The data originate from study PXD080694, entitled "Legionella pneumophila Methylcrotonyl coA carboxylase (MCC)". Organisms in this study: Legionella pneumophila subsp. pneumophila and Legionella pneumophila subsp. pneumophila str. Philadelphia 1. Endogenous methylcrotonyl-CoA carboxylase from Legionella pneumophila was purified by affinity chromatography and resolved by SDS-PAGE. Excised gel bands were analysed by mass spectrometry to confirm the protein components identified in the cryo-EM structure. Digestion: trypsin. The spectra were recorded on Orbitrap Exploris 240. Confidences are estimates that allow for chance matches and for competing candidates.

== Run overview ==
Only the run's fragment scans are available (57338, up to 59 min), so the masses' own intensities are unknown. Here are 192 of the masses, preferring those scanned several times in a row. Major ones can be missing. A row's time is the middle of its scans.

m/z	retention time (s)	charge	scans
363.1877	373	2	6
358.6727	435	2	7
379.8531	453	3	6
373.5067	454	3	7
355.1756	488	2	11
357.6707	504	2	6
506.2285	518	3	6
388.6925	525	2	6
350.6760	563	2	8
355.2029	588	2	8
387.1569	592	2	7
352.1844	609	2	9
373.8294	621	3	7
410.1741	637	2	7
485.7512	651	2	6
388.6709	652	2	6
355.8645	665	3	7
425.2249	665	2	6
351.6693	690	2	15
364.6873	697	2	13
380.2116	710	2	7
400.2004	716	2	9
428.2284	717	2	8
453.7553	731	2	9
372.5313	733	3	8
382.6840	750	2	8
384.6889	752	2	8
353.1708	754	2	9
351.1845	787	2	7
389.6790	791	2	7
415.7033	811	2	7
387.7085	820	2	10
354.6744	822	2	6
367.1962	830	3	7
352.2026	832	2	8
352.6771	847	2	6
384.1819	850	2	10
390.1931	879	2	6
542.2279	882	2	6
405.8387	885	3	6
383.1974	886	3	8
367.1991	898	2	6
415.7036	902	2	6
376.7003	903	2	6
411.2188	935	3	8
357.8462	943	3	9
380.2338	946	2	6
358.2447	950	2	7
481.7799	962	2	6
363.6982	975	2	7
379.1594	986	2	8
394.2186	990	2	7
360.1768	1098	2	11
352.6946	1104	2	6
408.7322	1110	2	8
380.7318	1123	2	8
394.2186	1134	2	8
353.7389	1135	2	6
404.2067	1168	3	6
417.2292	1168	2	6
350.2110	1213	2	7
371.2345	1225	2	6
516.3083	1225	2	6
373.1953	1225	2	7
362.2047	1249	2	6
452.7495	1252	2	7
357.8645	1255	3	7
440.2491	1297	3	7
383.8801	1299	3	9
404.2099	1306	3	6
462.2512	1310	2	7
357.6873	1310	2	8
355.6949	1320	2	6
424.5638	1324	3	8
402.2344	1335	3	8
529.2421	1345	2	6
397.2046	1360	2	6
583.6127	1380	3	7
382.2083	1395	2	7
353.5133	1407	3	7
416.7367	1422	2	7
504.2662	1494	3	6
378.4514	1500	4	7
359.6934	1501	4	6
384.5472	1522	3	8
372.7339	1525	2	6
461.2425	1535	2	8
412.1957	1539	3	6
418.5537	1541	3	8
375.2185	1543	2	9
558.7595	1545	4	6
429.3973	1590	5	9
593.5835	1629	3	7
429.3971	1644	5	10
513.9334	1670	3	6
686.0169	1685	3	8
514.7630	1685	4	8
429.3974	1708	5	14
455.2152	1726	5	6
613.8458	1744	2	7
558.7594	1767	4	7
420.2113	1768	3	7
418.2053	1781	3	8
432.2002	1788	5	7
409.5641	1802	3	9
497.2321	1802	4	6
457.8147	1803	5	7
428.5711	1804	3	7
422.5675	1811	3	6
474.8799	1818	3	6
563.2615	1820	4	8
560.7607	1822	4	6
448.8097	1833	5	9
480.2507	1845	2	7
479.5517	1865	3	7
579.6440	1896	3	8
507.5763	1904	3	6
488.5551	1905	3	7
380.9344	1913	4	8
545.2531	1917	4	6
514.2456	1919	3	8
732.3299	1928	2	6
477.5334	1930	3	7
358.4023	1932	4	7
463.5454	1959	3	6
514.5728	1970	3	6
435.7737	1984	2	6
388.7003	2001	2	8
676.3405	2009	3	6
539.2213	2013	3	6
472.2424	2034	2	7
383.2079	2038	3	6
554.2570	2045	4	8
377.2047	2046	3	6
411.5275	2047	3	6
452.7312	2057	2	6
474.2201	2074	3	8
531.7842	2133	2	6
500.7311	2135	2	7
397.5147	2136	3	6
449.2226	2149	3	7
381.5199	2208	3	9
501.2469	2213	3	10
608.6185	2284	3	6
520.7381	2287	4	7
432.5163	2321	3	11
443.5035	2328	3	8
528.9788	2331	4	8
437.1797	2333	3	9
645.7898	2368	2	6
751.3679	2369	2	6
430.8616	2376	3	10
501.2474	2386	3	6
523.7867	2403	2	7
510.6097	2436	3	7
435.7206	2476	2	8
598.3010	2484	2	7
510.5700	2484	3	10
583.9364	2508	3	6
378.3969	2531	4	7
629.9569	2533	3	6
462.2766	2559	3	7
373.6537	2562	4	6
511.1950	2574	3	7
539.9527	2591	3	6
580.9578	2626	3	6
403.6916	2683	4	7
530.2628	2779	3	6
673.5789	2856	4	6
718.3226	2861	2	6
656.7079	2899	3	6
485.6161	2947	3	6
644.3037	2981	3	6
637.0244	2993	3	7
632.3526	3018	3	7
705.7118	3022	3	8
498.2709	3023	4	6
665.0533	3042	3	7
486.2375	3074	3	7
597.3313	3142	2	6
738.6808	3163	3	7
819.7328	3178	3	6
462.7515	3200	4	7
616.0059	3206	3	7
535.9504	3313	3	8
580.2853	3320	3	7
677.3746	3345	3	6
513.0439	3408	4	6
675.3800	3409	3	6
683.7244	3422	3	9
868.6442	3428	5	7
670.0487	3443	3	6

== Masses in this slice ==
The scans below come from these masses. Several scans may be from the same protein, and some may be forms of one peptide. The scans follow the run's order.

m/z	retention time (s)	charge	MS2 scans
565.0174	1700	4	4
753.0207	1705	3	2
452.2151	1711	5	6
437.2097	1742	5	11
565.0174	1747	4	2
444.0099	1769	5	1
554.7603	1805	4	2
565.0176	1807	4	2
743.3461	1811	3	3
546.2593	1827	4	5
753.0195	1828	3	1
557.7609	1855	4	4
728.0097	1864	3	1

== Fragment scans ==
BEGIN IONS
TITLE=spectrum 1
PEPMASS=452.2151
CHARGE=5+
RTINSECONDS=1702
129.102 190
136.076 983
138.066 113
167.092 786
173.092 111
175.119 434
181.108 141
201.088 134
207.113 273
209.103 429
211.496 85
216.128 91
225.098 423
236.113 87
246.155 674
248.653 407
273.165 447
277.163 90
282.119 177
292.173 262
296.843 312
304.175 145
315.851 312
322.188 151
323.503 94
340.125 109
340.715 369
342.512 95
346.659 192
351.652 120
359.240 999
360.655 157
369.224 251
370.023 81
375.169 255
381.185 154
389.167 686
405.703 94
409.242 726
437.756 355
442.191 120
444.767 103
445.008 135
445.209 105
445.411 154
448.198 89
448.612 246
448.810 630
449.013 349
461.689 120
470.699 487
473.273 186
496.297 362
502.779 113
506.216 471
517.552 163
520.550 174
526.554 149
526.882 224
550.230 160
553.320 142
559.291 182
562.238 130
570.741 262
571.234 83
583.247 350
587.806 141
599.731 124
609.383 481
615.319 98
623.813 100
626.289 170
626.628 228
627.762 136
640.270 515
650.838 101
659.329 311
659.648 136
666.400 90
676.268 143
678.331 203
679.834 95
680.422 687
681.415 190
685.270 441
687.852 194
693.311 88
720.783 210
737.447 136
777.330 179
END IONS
Fragment ions:
m/z 175.12: y1+ +R
m/z 246.16: y2+ +A
m/z 359.24: y3+ +L
m/z 496.30: y4+ +H
m/z 248.65: y4++
m/z 609.38: y5+ +L
m/z 680.42: y6+ +A
m/z 340.72: y6++
m/z 409.24: y7++ +H
m/z 273.17: y7+++
m/z 444.77: y8++ +A
m/z 296.84: y8+++
m/z 559.29: y10++ +ND
m/z 623.81: y11++ +E
m/z 659.33: y12++ +A
m/z 626.29: y16+++
m/z 678.33: y18+++ +GV
m/z 225.10: b2+ +HS
m/z 282.12: b3+ +G
m/z 381.19: b4+ +V
m/z 583.25: b6+ +SD
m/z 777.33: b7+ +H(cam)
m/z 389.17: b7++
m/z 470.70: b8++ +Y
m/z 506.22: b9++ +A
m/z 570.74: b10++ +E
m/z 627.76: b11++ +N
m/z 685.27: b12++ +D
m/z 720.78: b13++ +A
m/z 526.55: b14+++ +H
m/z 550.23: b15+++ +A
m/z 461.69: b8-H2O++
m/z 676.27: b12-H2O++
m/z 448.61: precursor-H2O^5
m/z 448.81: precursor-NH3^5
m/z 173.09: internal AE-CO
m/z 181.11: internal AH-CO
m/z 201.09: internal AE
m/z 209.10: internal AH
m/z 322.19: internal HAL
m/z 136.08: immonium Y
m/z 449.01: precursor-NH3^5 isotope
m/z 626.63: y16+++ isotope
Suggested sequence: HSGVSDH(cam)YAENDAHALHLAR 50%; HSGVSD(cam)HYAENDAHALHLAR 20%; something else 30%
These differ only in where the modification sits.
From: Propionyl CoA carboxylase beta subunit (lpg1827, Q5ZUH1), if the peptide is right

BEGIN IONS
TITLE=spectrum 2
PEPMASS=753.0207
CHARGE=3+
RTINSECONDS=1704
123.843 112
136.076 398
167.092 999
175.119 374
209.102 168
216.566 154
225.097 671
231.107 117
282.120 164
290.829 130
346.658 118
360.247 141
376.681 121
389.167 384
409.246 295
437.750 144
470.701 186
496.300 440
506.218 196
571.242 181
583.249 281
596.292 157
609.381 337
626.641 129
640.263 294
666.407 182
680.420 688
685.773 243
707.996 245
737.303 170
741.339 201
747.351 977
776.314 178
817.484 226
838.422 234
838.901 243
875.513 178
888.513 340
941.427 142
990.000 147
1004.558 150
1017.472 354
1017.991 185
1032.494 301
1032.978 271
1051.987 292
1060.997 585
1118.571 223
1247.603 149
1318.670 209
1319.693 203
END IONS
Fragment ions:
m/z 175.12: y1+ +R
m/z 496.30: y4+ +HLA
m/z 609.38: y5+ +L
m/z 680.42: y6+ +A
m/z 817.48: y7+ +H
m/z 409.25: y7++
m/z 888.51: y8+ +A
m/z 225.10: b2+ +HS
m/z 282.12: b3+ +G
m/z 583.25: b6+ +VSD
m/z 389.17: b7++ +H(cam)
m/z 470.70: b8++ +Y
m/z 506.22: b9++ +A
m/z 1051.99: y19-NH3++
m/z 1032.98: b19-H2O++
m/z 747.35: precursor-NH3+++
m/z 209.10: internal AH
m/z 136.08: immonium Y
Suggested sequence: HSGVSDH(cam)YAENDAHALHLAR 55%; HSGVSD(cam)HYAENDAHALHLAR 15%; H(cam)SGVSDHYAENDAHALHLAR 5%; something else 25%
These differ only in where the modification sits.
From: Propionyl CoA carboxylase beta subunit (lpg1827, Q5ZUH1), if the peptide is right

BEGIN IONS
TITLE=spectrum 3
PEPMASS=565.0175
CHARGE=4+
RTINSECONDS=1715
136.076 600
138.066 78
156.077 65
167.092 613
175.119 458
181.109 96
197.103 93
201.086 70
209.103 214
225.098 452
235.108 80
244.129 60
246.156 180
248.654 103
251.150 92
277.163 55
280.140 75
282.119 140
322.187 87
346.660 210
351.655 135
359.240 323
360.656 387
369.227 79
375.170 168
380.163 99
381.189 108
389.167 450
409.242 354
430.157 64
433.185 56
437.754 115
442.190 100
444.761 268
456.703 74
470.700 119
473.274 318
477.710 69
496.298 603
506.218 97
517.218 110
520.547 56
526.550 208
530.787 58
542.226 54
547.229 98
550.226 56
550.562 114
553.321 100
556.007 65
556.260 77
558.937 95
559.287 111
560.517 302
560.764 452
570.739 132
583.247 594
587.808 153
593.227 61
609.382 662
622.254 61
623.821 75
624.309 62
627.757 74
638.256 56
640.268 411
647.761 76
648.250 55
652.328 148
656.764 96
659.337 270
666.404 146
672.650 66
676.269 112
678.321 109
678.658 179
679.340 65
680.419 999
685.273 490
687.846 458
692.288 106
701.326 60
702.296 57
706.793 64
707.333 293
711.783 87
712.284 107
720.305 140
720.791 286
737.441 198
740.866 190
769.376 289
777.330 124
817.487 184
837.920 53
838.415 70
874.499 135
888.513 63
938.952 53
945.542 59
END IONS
Fragment ions: none
Suggested sequence: no peptide assigned

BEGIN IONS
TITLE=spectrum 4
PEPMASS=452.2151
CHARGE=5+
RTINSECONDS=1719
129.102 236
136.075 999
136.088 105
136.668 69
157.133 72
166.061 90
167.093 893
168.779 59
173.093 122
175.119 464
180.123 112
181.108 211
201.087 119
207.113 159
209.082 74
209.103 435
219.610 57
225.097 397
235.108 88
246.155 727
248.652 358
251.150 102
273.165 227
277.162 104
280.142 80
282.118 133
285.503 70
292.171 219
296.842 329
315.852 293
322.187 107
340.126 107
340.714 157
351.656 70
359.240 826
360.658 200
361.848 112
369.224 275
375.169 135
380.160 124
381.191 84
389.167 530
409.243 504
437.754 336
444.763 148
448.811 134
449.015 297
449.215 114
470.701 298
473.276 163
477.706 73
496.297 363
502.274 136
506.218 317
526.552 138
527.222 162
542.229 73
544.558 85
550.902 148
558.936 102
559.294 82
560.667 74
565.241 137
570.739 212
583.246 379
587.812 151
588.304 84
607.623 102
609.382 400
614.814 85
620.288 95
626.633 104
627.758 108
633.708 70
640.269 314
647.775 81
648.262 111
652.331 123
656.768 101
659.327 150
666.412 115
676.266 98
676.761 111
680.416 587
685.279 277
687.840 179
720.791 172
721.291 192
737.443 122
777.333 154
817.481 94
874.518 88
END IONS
Fragment ions:
m/z 175.12: y1+ +R
m/z 246.16: y2+ +A
m/z 359.24: y3+ +L
m/z 180.12: y3++
m/z 496.30: y4+ +H
m/z 248.65: y4++
m/z 609.38: y5+ +L
m/z 680.42: y6+ +A
m/z 340.71: y6++
m/z 817.48: y7+ +H
m/z 409.24: y7++
m/z 273.17: y7+++
m/z 444.76: y8++ +A
m/z 296.84: y8+++
m/z 502.27: y9++ +D
m/z 559.29: y10++ +N
m/z 659.33: y12++ +AE
m/z 558.94: y14+++ +H(cam)Y
m/z 225.10: b2+ +HS
m/z 282.12: b3+ +G
m/z 381.19: b4+ +V
m/z 583.25: b6+ +SD
m/z 777.33: b7+ +H(cam)
m/z 389.17: b7++
m/z 470.70: b8++ +Y
m/z 506.22: b9++ +A
m/z 570.74: b10++ +E
m/z 627.76: b11++ +N
m/z 685.28: b12++ +D
m/z 720.79: b13++ +A
m/z 526.55: b14+++ +H
m/z 614.81: y11-H2O++
m/z 565.24: b6-H2O+
m/z 380.16: b7-H2O++
m/z 676.27: b12-H2O++
m/z 676.76: b12-NH3++
m/z 448.81: precursor-NH3^5
m/z 173.09: internal AE-CO
m/z 181.11: internal AH-CO
m/z 201.09: internal AE
m/z 207.11: internal YA-CO
m/z 209.10: internal AH
m/z 235.11: internal YA
m/z 251.15: internal LH
m/z 280.14: internal AHA
m/z 322.19: internal HAL
m/z 136.08: immonium Y
m/z 449.02: precursor-NH3^5 isotope
m/z 449.22: precursor-NH3^5 2nd isotope
m/z 721.29: b13++ isotope
Suggested sequence: HSGVSDH(cam)YAENDAHALHLAR 60%; HSGVSDHYAE(cam)NDAHALHLAR 5%; something else 35%
These differ only in where the modification sits.
From: Propionyl CoA carboxylase beta subunit (lpg1827, Q5ZUH1), if the peptide is right

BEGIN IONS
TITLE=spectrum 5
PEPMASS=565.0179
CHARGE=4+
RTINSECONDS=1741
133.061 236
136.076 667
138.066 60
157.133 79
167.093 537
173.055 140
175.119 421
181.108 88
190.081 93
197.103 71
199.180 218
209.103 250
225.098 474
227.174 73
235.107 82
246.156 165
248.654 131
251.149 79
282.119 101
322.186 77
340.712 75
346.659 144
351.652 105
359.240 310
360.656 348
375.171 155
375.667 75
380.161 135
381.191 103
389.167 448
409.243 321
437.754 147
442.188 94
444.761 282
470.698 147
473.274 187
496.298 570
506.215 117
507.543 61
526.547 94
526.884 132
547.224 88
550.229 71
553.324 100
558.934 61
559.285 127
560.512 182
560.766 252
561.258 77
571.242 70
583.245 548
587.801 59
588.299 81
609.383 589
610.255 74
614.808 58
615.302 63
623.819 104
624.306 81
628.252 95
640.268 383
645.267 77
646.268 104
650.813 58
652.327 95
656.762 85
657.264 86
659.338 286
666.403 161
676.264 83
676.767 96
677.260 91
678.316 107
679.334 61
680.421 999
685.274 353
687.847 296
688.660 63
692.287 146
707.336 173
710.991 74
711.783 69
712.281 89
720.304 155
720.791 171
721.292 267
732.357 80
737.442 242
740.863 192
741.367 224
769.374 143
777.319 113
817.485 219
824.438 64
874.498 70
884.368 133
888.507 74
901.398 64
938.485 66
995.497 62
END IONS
Fragment ions:
m/z 175.12: y1+ +R
m/z 246.16: y2+ +A
m/z 359.24: y3+ +L
m/z 496.30: y4+ +H
m/z 248.65: y4++
m/z 609.38: y5+ +L
m/z 680.42: y6+ +A
m/z 340.71: y6++
m/z 817.49: y7+ +H
m/z 409.24: y7++
m/z 888.51: y8+ +A
m/z 444.76: y8++
m/z 587.80: y10++ +ND(cam)
m/z 652.33: y11++ +E
m/z 687.85: y12++ +A
m/z 769.37: y13++ +Y
m/z 558.93: y14+++ +H
m/z 678.32: y18+++
m/z 707.34: y19+++ +S
m/z 225.10: b2+ +HS
m/z 282.12: b3+ +G
m/z 381.19: b4+ +V
m/z 583.25: b6+ +SD
m/z 720.30: b7+ +H
m/z 360.66: b7++
m/z 442.19: b8++ +Y
m/z 685.27: b12++
m/z 720.79: b13++ +A
m/z 526.55: b14+++ +H
m/z 550.23: b15+++ +A
m/z 679.33: y12-NH3++
m/z 351.65: b7-H2O++
m/z 676.26: b12-H2O++
m/z 676.77: b12-NH3++
m/z 711.78: b13-H2O++
m/z 712.28: b13-NH3++
m/z 197.10: a2+
m/z 560.51: precursor-H2O++++
m/z 560.77: precursor-NH3++++
m/z 181.11: internal AH-CO
m/z 209.10: internal AH
m/z 235.11: internal YA
m/z 251.15: internal LH
m/z 322.19: internal HAL
m/z 136.08: immonium Y
m/z 526.88: b14+++ isotope
m/z 588.30: y10++ isotope
m/z 721.29: b13++ isotope
Suggested sequence: HSGVSDHYAEND(cam)AHALHLAR 30%; HSGVSDH(cam)YAENDAHALHLAR 20%; HSGVSD(cam)HYAENDAHALHLAR 10%; HSGVSDHYAE(cam)NDAHALHLAR 5%; something else 35%
These differ only in where the modification sits.
From: Propionyl CoA carboxylase beta subunit (lpg1827, Q5ZUH1), if the peptide is right

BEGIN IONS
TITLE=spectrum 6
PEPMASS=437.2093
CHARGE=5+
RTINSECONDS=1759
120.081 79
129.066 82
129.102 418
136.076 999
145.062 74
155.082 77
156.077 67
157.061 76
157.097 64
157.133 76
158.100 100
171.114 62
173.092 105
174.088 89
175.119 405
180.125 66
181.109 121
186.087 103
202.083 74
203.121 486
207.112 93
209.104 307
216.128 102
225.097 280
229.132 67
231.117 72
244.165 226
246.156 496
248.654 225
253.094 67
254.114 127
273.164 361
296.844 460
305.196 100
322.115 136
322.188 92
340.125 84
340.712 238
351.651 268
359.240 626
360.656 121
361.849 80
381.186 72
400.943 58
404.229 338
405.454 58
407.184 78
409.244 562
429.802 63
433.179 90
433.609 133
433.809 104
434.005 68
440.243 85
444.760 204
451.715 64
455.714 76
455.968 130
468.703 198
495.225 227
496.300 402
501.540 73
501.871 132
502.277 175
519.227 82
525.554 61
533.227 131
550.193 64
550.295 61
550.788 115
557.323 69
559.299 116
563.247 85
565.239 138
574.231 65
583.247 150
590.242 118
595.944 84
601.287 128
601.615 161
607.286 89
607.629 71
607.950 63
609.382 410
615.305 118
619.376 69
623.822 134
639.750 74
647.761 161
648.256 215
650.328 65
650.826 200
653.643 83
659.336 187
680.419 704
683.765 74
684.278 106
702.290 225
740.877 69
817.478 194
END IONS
Fragment ions:
m/z 175.12: y1+ +R
m/z 246.16: y2+ +A
m/z 359.24: y3+ +L
m/z 180.13: y3++
m/z 496.30: y4+ +H
m/z 248.65: y4++
m/z 609.38: y5+ +L
m/z 305.20: y5++
m/z 680.42: y6+ +A
m/z 340.71: y6++
m/z 817.48: y7+ +H
m/z 409.24: y7++
m/z 273.16: y7+++
m/z 444.76: y8++ +A
m/z 296.84: y8+++
m/z 502.28: y9++ +D
m/z 559.30: y10++ +N
m/z 623.82: y11++ +E
m/z 659.34: y12++ +A
m/z 740.88: y13++ +Y
m/z 601.29: y16+++ +SD(-h2o)H
m/z 225.10: b2+ +HS
m/z 381.19: b4+ +GV
m/z 565.24: b6+ +SD(-h2o)
m/z 702.29: b7+ +H
m/z 351.65: b7++
m/z 433.18: b8++ +Y
m/z 468.70: b9++ +A
m/z 533.23: b10++ +E
m/z 590.24: b11++ +N
m/z 647.76: b12++ +D
m/z 501.54: b14+++ +AH
m/z 229.13: y2-NH3+
m/z 550.30: y10-H2O++
m/z 550.79: y10-NH3++
m/z 615.31: y11-NH3++
m/z 650.33: y12-H2O++
m/z 650.83: y12-NH3++
m/z 684.28: b7-H2O+
m/z 433.61: precursor-H2O^5
m/z 433.81: precursor-NH3^5
m/z 129.10: internal GV-CO
m/z 145.06: internal SG
m/z 157.10: internal GV
m/z 181.11: internal AH-CO
m/z 209.10: internal AH
m/z 322.12: internal SD(-h2o)H
m/z 322.19: internal HAL
m/z 136.08: immonium Y
m/z 501.87: b14+++ isotope
Suggested sequence: HSGVSD(-h2o)HYAENDAHALHLAR 45%; HSGVS(-h2o)DHYAENDAHALHLAR 35%; something else 20%
These differ only in where the modification sits.
From: Propionyl CoA carboxylase beta subunit (lpg1827, Q5ZUH1), if the peptide is right

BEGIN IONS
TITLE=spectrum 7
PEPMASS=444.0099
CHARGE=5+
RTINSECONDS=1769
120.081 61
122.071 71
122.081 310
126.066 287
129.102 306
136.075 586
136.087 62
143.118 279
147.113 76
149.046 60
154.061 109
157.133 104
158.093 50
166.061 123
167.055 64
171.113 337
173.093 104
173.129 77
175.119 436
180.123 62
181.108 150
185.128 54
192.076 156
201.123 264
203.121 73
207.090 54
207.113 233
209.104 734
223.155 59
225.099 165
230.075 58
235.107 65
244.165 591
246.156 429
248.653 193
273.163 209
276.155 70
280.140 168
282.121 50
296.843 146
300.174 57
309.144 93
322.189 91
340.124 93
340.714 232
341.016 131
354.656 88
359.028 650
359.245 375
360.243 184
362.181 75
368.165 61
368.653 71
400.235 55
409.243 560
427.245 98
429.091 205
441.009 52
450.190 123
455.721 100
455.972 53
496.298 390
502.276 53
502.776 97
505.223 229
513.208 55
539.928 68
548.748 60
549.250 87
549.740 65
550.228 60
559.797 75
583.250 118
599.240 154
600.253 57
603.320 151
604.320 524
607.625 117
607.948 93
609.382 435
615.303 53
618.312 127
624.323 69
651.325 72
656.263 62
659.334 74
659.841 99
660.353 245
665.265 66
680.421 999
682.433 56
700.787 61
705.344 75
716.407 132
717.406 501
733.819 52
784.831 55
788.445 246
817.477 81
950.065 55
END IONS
Fragment ions:
m/z 175.12: y1+ +R
m/z 246.16: y2+ +A
m/z 359.25: y3+ +L
m/z 180.12: y3++
m/z 496.30: y4+ +H
m/z 248.65: y4++
m/z 609.38: y5+ +L
m/z 680.42: y6+ +A
m/z 340.71: y6++
m/z 817.48: y7+ +H
m/z 409.24: y7++
m/z 273.16: y7+++
m/z 296.84: y8+++ +A
m/z 502.28: y9++ +D
m/z 659.33: y12++ +AEN
m/z 225.10: b2+ +HS
m/z 282.12: b3+ +G
m/z 583.25: b6+ +VSD
m/z 368.65: b7++ +H(ox)
m/z 450.19: b8++ +Y
m/z 550.23: b10++ +AE
m/z 158.09: y1-NH3+
m/z 615.30: y11-NH3++
m/z 207.09: b2-H2O+
m/z 280.14: internal AHA
m/z 322.19: internal HAL
m/z 136.08: immonium Y
m/z 659.84: y12++ isotope
Suggested sequence: HSGVSDH(ox)YAENDAHALHLAR 60%; something else 40%
From: Propionyl CoA carboxylase beta subunit (lpg1827, Q5ZUH1), if the peptide is right

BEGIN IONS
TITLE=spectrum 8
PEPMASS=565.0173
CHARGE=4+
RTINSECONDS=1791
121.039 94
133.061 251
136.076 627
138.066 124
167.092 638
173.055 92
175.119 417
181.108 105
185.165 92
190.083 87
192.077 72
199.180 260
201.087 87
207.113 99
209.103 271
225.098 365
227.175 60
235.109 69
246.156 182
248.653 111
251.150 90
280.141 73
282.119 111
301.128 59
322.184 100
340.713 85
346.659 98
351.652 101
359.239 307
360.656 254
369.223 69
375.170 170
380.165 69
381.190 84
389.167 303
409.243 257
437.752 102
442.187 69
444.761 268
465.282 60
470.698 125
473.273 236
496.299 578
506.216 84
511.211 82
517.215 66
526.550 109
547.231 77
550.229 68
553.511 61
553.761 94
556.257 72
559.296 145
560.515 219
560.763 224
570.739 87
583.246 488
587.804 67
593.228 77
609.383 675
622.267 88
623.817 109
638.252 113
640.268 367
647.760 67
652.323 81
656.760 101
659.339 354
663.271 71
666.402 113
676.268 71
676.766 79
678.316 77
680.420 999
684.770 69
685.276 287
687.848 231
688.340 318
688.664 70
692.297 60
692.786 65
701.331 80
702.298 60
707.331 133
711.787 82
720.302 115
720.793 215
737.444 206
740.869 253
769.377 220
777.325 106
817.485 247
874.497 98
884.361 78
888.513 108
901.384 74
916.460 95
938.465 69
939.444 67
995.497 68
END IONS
Fragment ions:
m/z 175.12: y1+ +R
m/z 246.16: y2+ +A
m/z 359.24: y3+ +L
m/z 496.30: y4+ +H
m/z 248.65: y4++
m/z 609.38: y5+ +L
m/z 680.42: y6+ +A
m/z 340.71: y6++
m/z 817.49: y7+ +H
m/z 409.24: y7++
m/z 888.51: y8+ +A
m/z 444.76: y8++
m/z 559.30: y10++ +ND
m/z 623.82: y11++ +E
m/z 659.34: y12++ +A
m/z 740.87: y13++ +Y
m/z 707.33: y19+++
m/z 225.10: b2+ +HS
m/z 282.12: b3+ +G
m/z 381.19: b4+ +V
m/z 640.27: b6+ +SD(cam)
m/z 777.33: b7+ +H
m/z 389.17: b7++
m/z 470.70: b8++ +Y
m/z 506.22: b9++ +A
m/z 570.74: b10++ +E
m/z 685.28: b12++ +ND
m/z 720.79: b13++ +A
m/z 526.55: b14+++ +H
m/z 550.23: b15+++ +A
m/z 380.17: b7-H2O++
m/z 676.27: b12-H2O++
m/z 676.77: b12-NH3++
m/z 711.79: b13-H2O++
m/z 560.52: precursor-H2O++++
m/z 560.76: precursor-NH3++++
m/z 181.11: internal AH-CO
m/z 201.09: internal AE
m/z 207.11: internal YA-CO
m/z 209.10: internal AH
m/z 235.11: internal YA
m/z 251.15: internal LH
m/z 280.14: internal AHA
m/z 301.13: internal HY
m/z 136.08: immonium Y
Suggested sequence: HSGVSD(cam)HYAENDAHALHLAR 40%; HSGVSDH(cam)YAENDAHALHLAR 30%; something else 30%
These differ only in where the modification sits.
From: Propionyl CoA carboxylase beta subunit (lpg1827, Q5ZUH1), if the peptide is right

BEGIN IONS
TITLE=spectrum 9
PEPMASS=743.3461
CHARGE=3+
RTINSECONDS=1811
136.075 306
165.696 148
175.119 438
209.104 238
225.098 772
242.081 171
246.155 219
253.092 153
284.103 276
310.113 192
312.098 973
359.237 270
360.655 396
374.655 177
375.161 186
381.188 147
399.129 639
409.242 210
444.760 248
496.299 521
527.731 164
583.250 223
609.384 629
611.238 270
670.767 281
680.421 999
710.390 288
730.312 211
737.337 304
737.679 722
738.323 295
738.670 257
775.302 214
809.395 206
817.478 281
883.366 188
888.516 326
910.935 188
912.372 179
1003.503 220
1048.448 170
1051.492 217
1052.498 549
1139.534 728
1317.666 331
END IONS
Fragment ions:
m/z 175.12: y1+ +R
m/z 246.16: y2+ +A
m/z 359.24: y3+ +L
m/z 496.30: y4+ +H
m/z 609.38: y5+ +L
m/z 680.42: y6+ +A
m/z 817.48: y7+ +H
m/z 409.24: y7++
m/z 888.52: y8+ +A
m/z 444.76: y8++
m/z 1317.67: y12+
m/z 809.40: y14++ +HY
m/z 225.10: b2+ +HS
m/z 381.19: b4+ +GV
m/z 611.24: b6+ +S(fo)D
m/z 374.66: b7++ +H
m/z 670.77: b12++
m/z 583.25: a6+
m/z 737.34: precursor-H2O+++
m/z 737.68: precursor-NH3+++
m/z 209.10: internal AH
m/z 253.09: internal DH
m/z 136.08: immonium Y
Suggested sequence: HSGVS(fo)DHYAENDAHALHLAR 70%; HS(fo)GVSDHYAENDAHALHLAR 10%; something else 20%
These differ only in where the modification sits.
From: Propionyl CoA carboxylase beta subunit (lpg1827, Q5ZUH1)

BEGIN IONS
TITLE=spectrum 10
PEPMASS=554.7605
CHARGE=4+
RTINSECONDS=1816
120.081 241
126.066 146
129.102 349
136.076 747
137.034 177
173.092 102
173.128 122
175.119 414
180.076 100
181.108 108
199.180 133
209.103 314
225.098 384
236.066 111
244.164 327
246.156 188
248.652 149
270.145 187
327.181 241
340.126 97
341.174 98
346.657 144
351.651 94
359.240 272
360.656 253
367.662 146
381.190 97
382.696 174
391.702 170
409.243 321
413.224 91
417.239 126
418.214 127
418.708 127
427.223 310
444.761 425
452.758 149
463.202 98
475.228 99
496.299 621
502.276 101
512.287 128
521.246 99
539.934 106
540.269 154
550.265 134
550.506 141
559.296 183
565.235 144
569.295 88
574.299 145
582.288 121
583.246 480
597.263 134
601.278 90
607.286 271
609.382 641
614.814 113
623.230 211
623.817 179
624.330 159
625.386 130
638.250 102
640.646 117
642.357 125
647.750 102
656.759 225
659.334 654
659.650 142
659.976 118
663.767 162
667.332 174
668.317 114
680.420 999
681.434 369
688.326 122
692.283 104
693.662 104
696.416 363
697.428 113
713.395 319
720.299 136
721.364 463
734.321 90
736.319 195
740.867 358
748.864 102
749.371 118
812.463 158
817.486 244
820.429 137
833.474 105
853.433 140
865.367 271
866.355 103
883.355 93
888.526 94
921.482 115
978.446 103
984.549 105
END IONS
Fragment ions: none
Suggested sequence: no peptide assigned

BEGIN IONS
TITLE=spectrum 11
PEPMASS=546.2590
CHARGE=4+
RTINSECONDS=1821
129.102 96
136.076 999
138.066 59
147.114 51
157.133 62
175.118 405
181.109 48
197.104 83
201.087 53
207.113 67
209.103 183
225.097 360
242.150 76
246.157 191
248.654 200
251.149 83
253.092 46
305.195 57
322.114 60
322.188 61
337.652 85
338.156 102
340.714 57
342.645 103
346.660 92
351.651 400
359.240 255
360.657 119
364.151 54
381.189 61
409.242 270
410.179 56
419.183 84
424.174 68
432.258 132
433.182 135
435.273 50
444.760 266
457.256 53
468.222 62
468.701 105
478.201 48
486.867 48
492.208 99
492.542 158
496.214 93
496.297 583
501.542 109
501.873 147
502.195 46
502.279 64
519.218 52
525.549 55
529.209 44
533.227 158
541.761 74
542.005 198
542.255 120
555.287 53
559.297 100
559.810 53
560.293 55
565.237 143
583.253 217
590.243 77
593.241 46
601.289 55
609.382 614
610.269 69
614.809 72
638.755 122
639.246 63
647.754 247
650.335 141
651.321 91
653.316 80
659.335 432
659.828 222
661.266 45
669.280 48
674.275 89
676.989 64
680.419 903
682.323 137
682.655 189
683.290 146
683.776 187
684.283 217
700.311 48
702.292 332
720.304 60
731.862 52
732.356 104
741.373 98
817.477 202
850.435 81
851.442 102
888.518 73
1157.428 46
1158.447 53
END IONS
Fragment ions:
m/z 175.12: y1+ +R
m/z 246.16: y2+ +A
m/z 359.24: y3+ +L
m/z 496.30: y4+ +H
m/z 248.65: y4++
m/z 609.38: y5+ +L
m/z 305.20: y5++
m/z 680.42: y6+ +A
m/z 340.71: y6++
m/z 817.48: y7+ +H
m/z 409.24: y7++
m/z 888.52: y8+ +A
m/z 444.76: y8++
m/z 502.28: y9++ +D
m/z 559.30: y10++ +N
m/z 659.34: y12++ +AE
m/z 601.29: y16+++
m/z 653.32: y18+++ +GV
m/z 682.32: y19+++ +S
m/z 225.10: b2+ +HS
m/z 381.19: b4+ +GV
m/z 468.22: b5+ +S
m/z 565.24: b6+ +D(-h2o)
m/z 702.29: b7+ +H
m/z 351.65: b7++
m/z 433.18: b8++ +Y
m/z 468.70: b9++ +A
m/z 533.23: b10++ +E
m/z 590.24: b11++ +N
m/z 647.75: b12++ +D
m/z 501.54: b14+++ +AH
m/z 614.81: y11-H2O++
m/z 650.34: y12-H2O++
m/z 731.86: y13-H2O++
m/z 732.36: y13-NH3++
m/z 684.28: b7-H2O+
m/z 342.65: b7-H2O++
m/z 424.17: b8-H2O++
m/z 638.76: b12-H2O++
m/z 639.25: b12-NH3++
m/z 674.28: b13-H2O++
m/z 197.10: a2+
m/z 541.76: precursor-H2O++++
m/z 542.01: precursor-NH3++++
m/z 181.11: internal AH-CO
m/z 201.09: internal AE
m/z 209.10: internal AH
m/z 251.15: internal LH
m/z 322.11: internal SD(-h2o)H
m/z 322.19: internal HAL
m/z 364.15: internal YAE
m/z 435.27: internal ALHL
m/z 136.08: immonium Y
m/z 501.87: b14+++ isotope
m/z 542.26: precursor-NH3++++ isotope
m/z 682.66: y19+++ isotope
Suggested sequence: HSGVSD(-h2o)HYAENDAHALHLAR 40%; HSGVSDHYAE(-h2o)NDAHALHLAR 30%; HSGVS(-h2o)DHYAENDAHALHLAR 10%; something else 20%
These differ only in where the modification sits.
From: Propionyl CoA carboxylase beta subunit (lpg1827, Q5ZUH1), if the peptide is right

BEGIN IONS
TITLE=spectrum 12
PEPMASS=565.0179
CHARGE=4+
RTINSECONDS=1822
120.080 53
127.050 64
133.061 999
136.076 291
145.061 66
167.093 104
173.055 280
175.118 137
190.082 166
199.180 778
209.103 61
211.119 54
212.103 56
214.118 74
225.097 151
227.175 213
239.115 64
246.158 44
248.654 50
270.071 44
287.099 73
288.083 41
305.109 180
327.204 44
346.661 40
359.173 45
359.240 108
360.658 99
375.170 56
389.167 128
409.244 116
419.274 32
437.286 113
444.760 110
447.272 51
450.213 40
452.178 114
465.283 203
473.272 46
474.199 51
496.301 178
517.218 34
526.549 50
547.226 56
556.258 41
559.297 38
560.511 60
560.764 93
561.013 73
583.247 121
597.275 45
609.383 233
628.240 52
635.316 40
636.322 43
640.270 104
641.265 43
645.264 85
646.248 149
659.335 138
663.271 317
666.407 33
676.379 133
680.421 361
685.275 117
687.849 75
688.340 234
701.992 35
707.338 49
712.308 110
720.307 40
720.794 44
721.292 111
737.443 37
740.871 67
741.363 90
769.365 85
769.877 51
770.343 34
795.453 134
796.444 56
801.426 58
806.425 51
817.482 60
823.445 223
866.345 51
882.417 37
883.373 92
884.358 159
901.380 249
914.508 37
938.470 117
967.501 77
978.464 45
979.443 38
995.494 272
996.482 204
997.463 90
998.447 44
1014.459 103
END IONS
Fragment ions:
m/z 175.12: y1+ +R
m/z 246.16: y2+ +A
m/z 359.24: y3+ +L
m/z 496.30: y4+ +H
m/z 248.65: y4++
m/z 609.38: y5+ +L
m/z 680.42: y6+ +A
m/z 817.48: y7+ +H
m/z 409.24: y7++
m/z 444.76: y8++ +A
m/z 559.30: y10++ +ND
m/z 687.85: y12++ +AE(cam)
m/z 707.34: y19+++
m/z 225.10: b2+ +HS
m/z 583.25: b6+
m/z 720.31: b7+ +H
m/z 360.66: b7++
m/z 883.37: b8+ +Y
m/z 685.28: b12++
m/z 720.79: b13++ +A
m/z 526.55: b14+++ +H
m/z 450.21: b5-H2O+
m/z 997.46: b18-H2O++
m/z 560.51: precursor-H2O++++
m/z 560.76: precursor-NH3++++
m/z 136.08: immonium Y
m/z 561.01: precursor-NH3++++ isotope
Suggested sequence: HSGVSDHYAE(cam)NDAHALHLAR 30%; HSGVSDH(cam)YAENDAHALHLAR 25%; HSGVSD(cam)HYAENDAHALHLAR 10%; something else 35%
These differ only in where the modification sits.
From: Propionyl CoA carboxylase beta subunit (lpg1827, Q5ZUH1), if the peptide is right

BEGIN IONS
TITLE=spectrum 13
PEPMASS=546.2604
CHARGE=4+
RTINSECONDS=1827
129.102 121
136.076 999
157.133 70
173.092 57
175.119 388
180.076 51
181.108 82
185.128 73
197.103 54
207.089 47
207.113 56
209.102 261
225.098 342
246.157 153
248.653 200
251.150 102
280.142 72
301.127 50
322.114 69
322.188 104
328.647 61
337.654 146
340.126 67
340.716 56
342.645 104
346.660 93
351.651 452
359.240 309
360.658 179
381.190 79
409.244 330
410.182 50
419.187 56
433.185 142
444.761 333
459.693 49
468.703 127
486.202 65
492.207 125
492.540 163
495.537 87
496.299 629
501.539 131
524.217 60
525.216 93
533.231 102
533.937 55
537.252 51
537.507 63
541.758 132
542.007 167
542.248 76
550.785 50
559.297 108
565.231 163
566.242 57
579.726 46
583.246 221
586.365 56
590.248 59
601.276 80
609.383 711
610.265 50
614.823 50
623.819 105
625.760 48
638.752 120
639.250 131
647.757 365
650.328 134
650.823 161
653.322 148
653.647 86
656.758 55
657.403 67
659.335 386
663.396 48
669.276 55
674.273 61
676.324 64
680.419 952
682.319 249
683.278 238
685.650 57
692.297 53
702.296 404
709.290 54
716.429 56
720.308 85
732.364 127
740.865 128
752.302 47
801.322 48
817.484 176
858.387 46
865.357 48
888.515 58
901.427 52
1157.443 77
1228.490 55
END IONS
Fragment ions: none
Suggested sequence: no peptide assigned

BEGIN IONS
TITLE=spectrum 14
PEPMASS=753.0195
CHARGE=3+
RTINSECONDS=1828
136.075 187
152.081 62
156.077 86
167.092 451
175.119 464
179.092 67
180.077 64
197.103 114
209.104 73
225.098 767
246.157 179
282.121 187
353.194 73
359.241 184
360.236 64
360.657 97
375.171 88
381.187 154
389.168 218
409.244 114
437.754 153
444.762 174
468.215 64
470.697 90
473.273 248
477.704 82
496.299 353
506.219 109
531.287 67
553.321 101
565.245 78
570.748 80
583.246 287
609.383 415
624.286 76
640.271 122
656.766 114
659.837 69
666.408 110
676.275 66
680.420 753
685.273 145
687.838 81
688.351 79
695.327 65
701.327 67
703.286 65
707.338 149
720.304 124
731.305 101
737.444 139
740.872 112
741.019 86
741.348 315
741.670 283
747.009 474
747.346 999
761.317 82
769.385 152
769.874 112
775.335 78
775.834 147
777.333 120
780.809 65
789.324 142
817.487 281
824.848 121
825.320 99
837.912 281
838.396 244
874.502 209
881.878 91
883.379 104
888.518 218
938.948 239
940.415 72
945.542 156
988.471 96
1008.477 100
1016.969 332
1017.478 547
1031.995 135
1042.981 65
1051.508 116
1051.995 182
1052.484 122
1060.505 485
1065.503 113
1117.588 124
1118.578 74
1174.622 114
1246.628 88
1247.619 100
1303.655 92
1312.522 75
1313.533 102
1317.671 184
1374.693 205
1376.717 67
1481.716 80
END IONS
Fragment ions:
m/z 175.12: y1+ +R
m/z 246.16: y2+ +A
m/z 359.24: y3+ +L
m/z 496.30: y4+ +H
m/z 609.38: y5+ +L
m/z 680.42: y6+ +A
m/z 817.49: y7+ +H
m/z 409.24: y7++
m/z 888.52: y8+ +A
m/z 444.76: y8++
m/z 1117.59: y10+ +ND
m/z 1246.63: y11+ +E
m/z 1317.67: y12+ +A
m/z 740.87: y13++ +Y
m/z 837.91: y14++ +H(cam)
m/z 938.95: y16++ +SD
m/z 988.47: y17++ +V
m/z 1060.51: y19++ +SG
m/z 707.34: y19+++
m/z 225.10: b2+ +HS
m/z 282.12: b3+ +G
m/z 381.19: b4+ +V
m/z 468.22: b5+ +S
m/z 583.25: b6+ +D
m/z 777.33: b7+ +H(cam)
m/z 389.17: b7++
m/z 470.70: b8++ +Y
m/z 506.22: b9++ +A
m/z 570.75: b10++ +E
m/z 685.27: b12++ +ND
m/z 789.32: b14++ +AH
m/z 824.85: b15++ +A
m/z 1008.48: y18-NH3++
m/z 1051.51: y19-H2O++
m/z 1052.00: y19-NH3++
m/z 565.25: b6-H2O+
m/z 676.28: b12-H2O++
m/z 780.81: b14-NH3++
m/z 197.10: a2+
m/z 353.19: a4+
m/z 747.01: precursor-H2O+++
m/z 747.35: precursor-NH3+++
m/z 209.10: internal AH
m/z 136.08: immonium Y
Suggested sequence: HSGVSDH(cam)YAENDAHALHLAR 30%; HSGVSDHYAENDAH(cam)ALHLAR 20%; HSGVSDHYAE(cam)NDAHALHLAR 20%; something else 30%
These differ only in where the modification sits.
From: Propionyl CoA carboxylase beta subunit (lpg1827, Q5ZUH1), if the peptide is right

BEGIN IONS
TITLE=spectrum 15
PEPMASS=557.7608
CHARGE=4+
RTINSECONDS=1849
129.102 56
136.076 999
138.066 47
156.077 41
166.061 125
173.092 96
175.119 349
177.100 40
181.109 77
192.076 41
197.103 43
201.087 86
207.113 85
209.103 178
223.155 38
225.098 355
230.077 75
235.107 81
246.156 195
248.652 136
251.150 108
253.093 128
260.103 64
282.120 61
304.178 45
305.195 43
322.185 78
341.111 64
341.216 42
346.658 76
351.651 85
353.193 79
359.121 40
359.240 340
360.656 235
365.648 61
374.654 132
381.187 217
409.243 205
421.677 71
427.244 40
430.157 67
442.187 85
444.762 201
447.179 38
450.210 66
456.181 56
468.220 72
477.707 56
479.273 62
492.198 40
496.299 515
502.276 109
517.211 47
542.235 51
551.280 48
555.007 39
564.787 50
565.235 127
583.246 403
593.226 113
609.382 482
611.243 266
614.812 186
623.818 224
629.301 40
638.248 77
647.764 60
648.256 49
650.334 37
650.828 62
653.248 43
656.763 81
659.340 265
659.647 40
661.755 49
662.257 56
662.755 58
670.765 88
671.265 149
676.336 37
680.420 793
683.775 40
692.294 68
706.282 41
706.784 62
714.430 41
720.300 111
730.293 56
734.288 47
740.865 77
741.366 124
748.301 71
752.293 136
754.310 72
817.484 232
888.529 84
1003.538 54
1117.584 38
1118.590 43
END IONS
Fragment ions:
m/z 175.12: y1+ +R
m/z 246.16: y2+ +A
m/z 359.24: y3+ +L
m/z 496.30: y4+ +H
m/z 248.65: y4++
m/z 609.38: y5+ +L
m/z 305.20: y5++
m/z 680.42: y6+ +A
m/z 817.48: y7+ +H
m/z 409.24: y7++
m/z 444.76: y8++ +A
m/z 1003.54: y9+ +D
m/z 502.28: y9++
m/z 1117.58: y10+ +N
m/z 623.82: y11++ +E
m/z 659.34: y12++ +A
m/z 740.87: y13++ +Y
m/z 225.10: b2+ +HS
m/z 282.12: b3+ +G
m/z 381.19: b4+ +V
m/z 611.24: b6+ +S(fo)D
m/z 748.30: b7+ +H
m/z 374.65: b7++
m/z 456.18: b8++ +Y
m/z 670.77: b12++
m/z 706.28: b13++ +A
m/z 479.27: y4-NH3+
m/z 614.81: y11-H2O++
m/z 650.33: y12-H2O++
m/z 650.83: y12-NH3++
m/z 593.23: b6-H2O+
m/z 730.29: b7-H2O+
m/z 365.65: b7-H2O++
m/z 447.18: b8-H2O++
m/z 661.76: b12-H2O++
m/z 197.10: a2+
m/z 353.19: a4+
m/z 583.25: a6+
m/z 173.09: internal AE-CO
m/z 181.11: internal AH-CO
m/z 201.09: internal AE
m/z 207.11: internal YA-CO
m/z 209.10: internal AH
m/z 223.16: internal LH-CO
m/z 230.08: internal ND
m/z 235.11: internal YA
m/z 251.15: internal LH
m/z 253.09: internal DH
m/z 322.19: internal HAL
m/z 341.11: internal END-H2O
m/z 359.12: internal END
m/z 430.16: internal AEND
m/z 136.08: immonium Y
m/z 662.26: b12-H2O++ isotope
m/z 662.76: b12-H2O++ 2nd isotope
m/z 706.78: b13++ isotope
m/z 741.37: y13++ isotope
m/z 1118.59: y10+ isotope
Suggested sequence: HSGVS(fo)DHYAENDAHALHLAR 40%; something else 60%
From: Propionyl CoA carboxylase beta subunit (lpg1827, Q5ZUH1), if the peptide is right

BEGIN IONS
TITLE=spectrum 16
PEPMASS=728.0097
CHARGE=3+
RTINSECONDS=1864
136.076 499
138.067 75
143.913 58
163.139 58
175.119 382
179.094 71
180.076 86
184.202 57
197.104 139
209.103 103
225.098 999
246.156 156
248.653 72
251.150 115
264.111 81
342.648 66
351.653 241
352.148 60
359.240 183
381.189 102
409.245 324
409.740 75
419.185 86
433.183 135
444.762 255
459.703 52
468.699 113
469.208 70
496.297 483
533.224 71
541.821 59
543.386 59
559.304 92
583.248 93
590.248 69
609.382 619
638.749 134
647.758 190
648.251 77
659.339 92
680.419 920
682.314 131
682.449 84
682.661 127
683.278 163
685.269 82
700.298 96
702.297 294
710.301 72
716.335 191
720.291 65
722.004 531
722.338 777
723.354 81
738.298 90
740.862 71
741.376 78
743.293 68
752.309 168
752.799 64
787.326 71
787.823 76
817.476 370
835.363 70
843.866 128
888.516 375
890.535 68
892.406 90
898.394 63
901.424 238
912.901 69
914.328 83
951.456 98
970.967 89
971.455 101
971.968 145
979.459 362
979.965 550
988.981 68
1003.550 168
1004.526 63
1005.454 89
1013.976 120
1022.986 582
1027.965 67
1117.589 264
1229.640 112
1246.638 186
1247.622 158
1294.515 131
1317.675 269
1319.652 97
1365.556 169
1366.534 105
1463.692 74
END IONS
Fragment ions:
m/z 175.12: y1+ +R
m/z 246.16: y2+ +A
m/z 359.24: y3+ +L
m/z 496.30: y4+ +H
m/z 248.65: y4++
m/z 609.38: y5+ +L
m/z 680.42: y6+ +A
m/z 817.48: y7+ +H
m/z 409.25: y7++
m/z 888.52: y8+ +A
m/z 444.76: y8++
m/z 1003.55: y9+ +D
m/z 1117.59: y10+ +N
m/z 559.30: y10++
m/z 1246.64: y11+ +E
m/z 1317.68: y12+ +A
m/z 659.34: y12++
m/z 740.86: y13++ +Y
m/z 901.42: y16++ +SD(-h2o)H
m/z 979.46: y18++ +GV
m/z 1022.99: y19++ +S
m/z 225.10: b2+ +HS
m/z 381.19: b4+ +GV
m/z 702.30: b7+ +SD(-h2o)H
m/z 351.65: b7++
m/z 433.18: b8++ +Y
m/z 468.70: b9++ +A
m/z 533.22: b10++ +E
m/z 590.25: b11++ +N
m/z 1294.52: b12+ +D
m/z 647.76: b12++
m/z 1365.56: b13+ +A
m/z 683.28: b13++
m/z 787.33: b15++ +HA
m/z 843.87: b16++ +L
m/z 1463.69: y13-NH3+
m/z 892.41: y16-H2O++
m/z 970.97: y18-NH3++
m/z 1013.98: y19-H2O++
m/z 264.11: b3-H2O+
m/z 342.65: b7-H2O++
m/z 459.70: b9-H2O++
m/z 638.75: b12-H2O++
m/z 743.29: b14-NH3++
m/z 835.36: b16-NH3++
m/z 197.10: a2+
m/z 722.00: precursor-H2O+++
m/z 722.34: precursor-NH3+++
m/z 209.10: internal AH
m/z 251.15: internal LH
m/z 136.08: immonium Y
m/z 787.82: b15++ isotope
m/z 979.97: y18++ isotope
Suggested sequence: HSGVSD(-h2o)HYAENDAHALHLAR 45%; HSGVS(-h2o)DHYAENDAHALHLAR 35%; something else 20%
These differ only in where the modification sits.
From: Propionyl CoA carboxylase beta subunit (lpg1827, Q5ZUH1), if the peptide is right

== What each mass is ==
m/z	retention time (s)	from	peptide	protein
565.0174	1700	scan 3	unknown	-
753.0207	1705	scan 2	HSGVSDH(cam)YAENDAHALHLAR (uncertain)	Propionyl CoA carboxylase beta subunit (Q5ZUH1), if the peptide is right
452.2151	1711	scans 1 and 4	HSGVSDH(cam)YAENDAHALHLAR (uncertain)	Propionyl CoA carboxylase beta subunit (Q5ZUH1), if the peptide is right
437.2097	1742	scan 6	HSGVSD(-h2o)HYAENDAHALHLAR (only a guess)	Propionyl CoA carboxylase beta subunit (Q5ZUH1), if the peptide is right
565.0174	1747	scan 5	HSGVSDHYAEND(cam)AHALHLAR (only a guess)	Propionyl CoA carboxylase beta subunit (Q5ZUH1), if the peptide is right
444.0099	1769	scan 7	HSGVSDH(ox)YAENDAHALHLAR (uncertain)	Propionyl CoA carboxylase beta subunit (Q5ZUH1), if the peptide is right
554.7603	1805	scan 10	unknown	-
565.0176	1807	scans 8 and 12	HSGVSD(cam)HYAENDAHALHLAR (only a guess)	Propionyl CoA carboxylase beta subunit (Q5ZUH1), if the peptide is right
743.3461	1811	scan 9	HSGVS(fo)DHYAENDAHALHLAR (site uncertain)	Propionyl CoA carboxylase beta subunit (Q5ZUH1)
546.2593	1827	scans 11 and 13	HSGVSD(-h2o)HYAENDAHALHLAR (only a guess)	Propionyl CoA carboxylase beta subunit (Q5ZUH1), if the peptide is right
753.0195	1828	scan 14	HSGVSDH(cam)YAENDAHALHLAR (only a guess)	Propionyl CoA carboxylase beta subunit (Q5ZUH1), if the peptide is right
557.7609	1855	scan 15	HSGVS(fo)DHYAENDAHALHLAR (only a guess)	Propionyl CoA carboxylase beta subunit (Q5ZUH1), if the peptide is right
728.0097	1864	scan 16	HSGVSD(-h2o)HYAENDAHALHLAR (only a guess)	Propionyl CoA carboxylase beta subunit (Q5ZUH1), if the peptide is right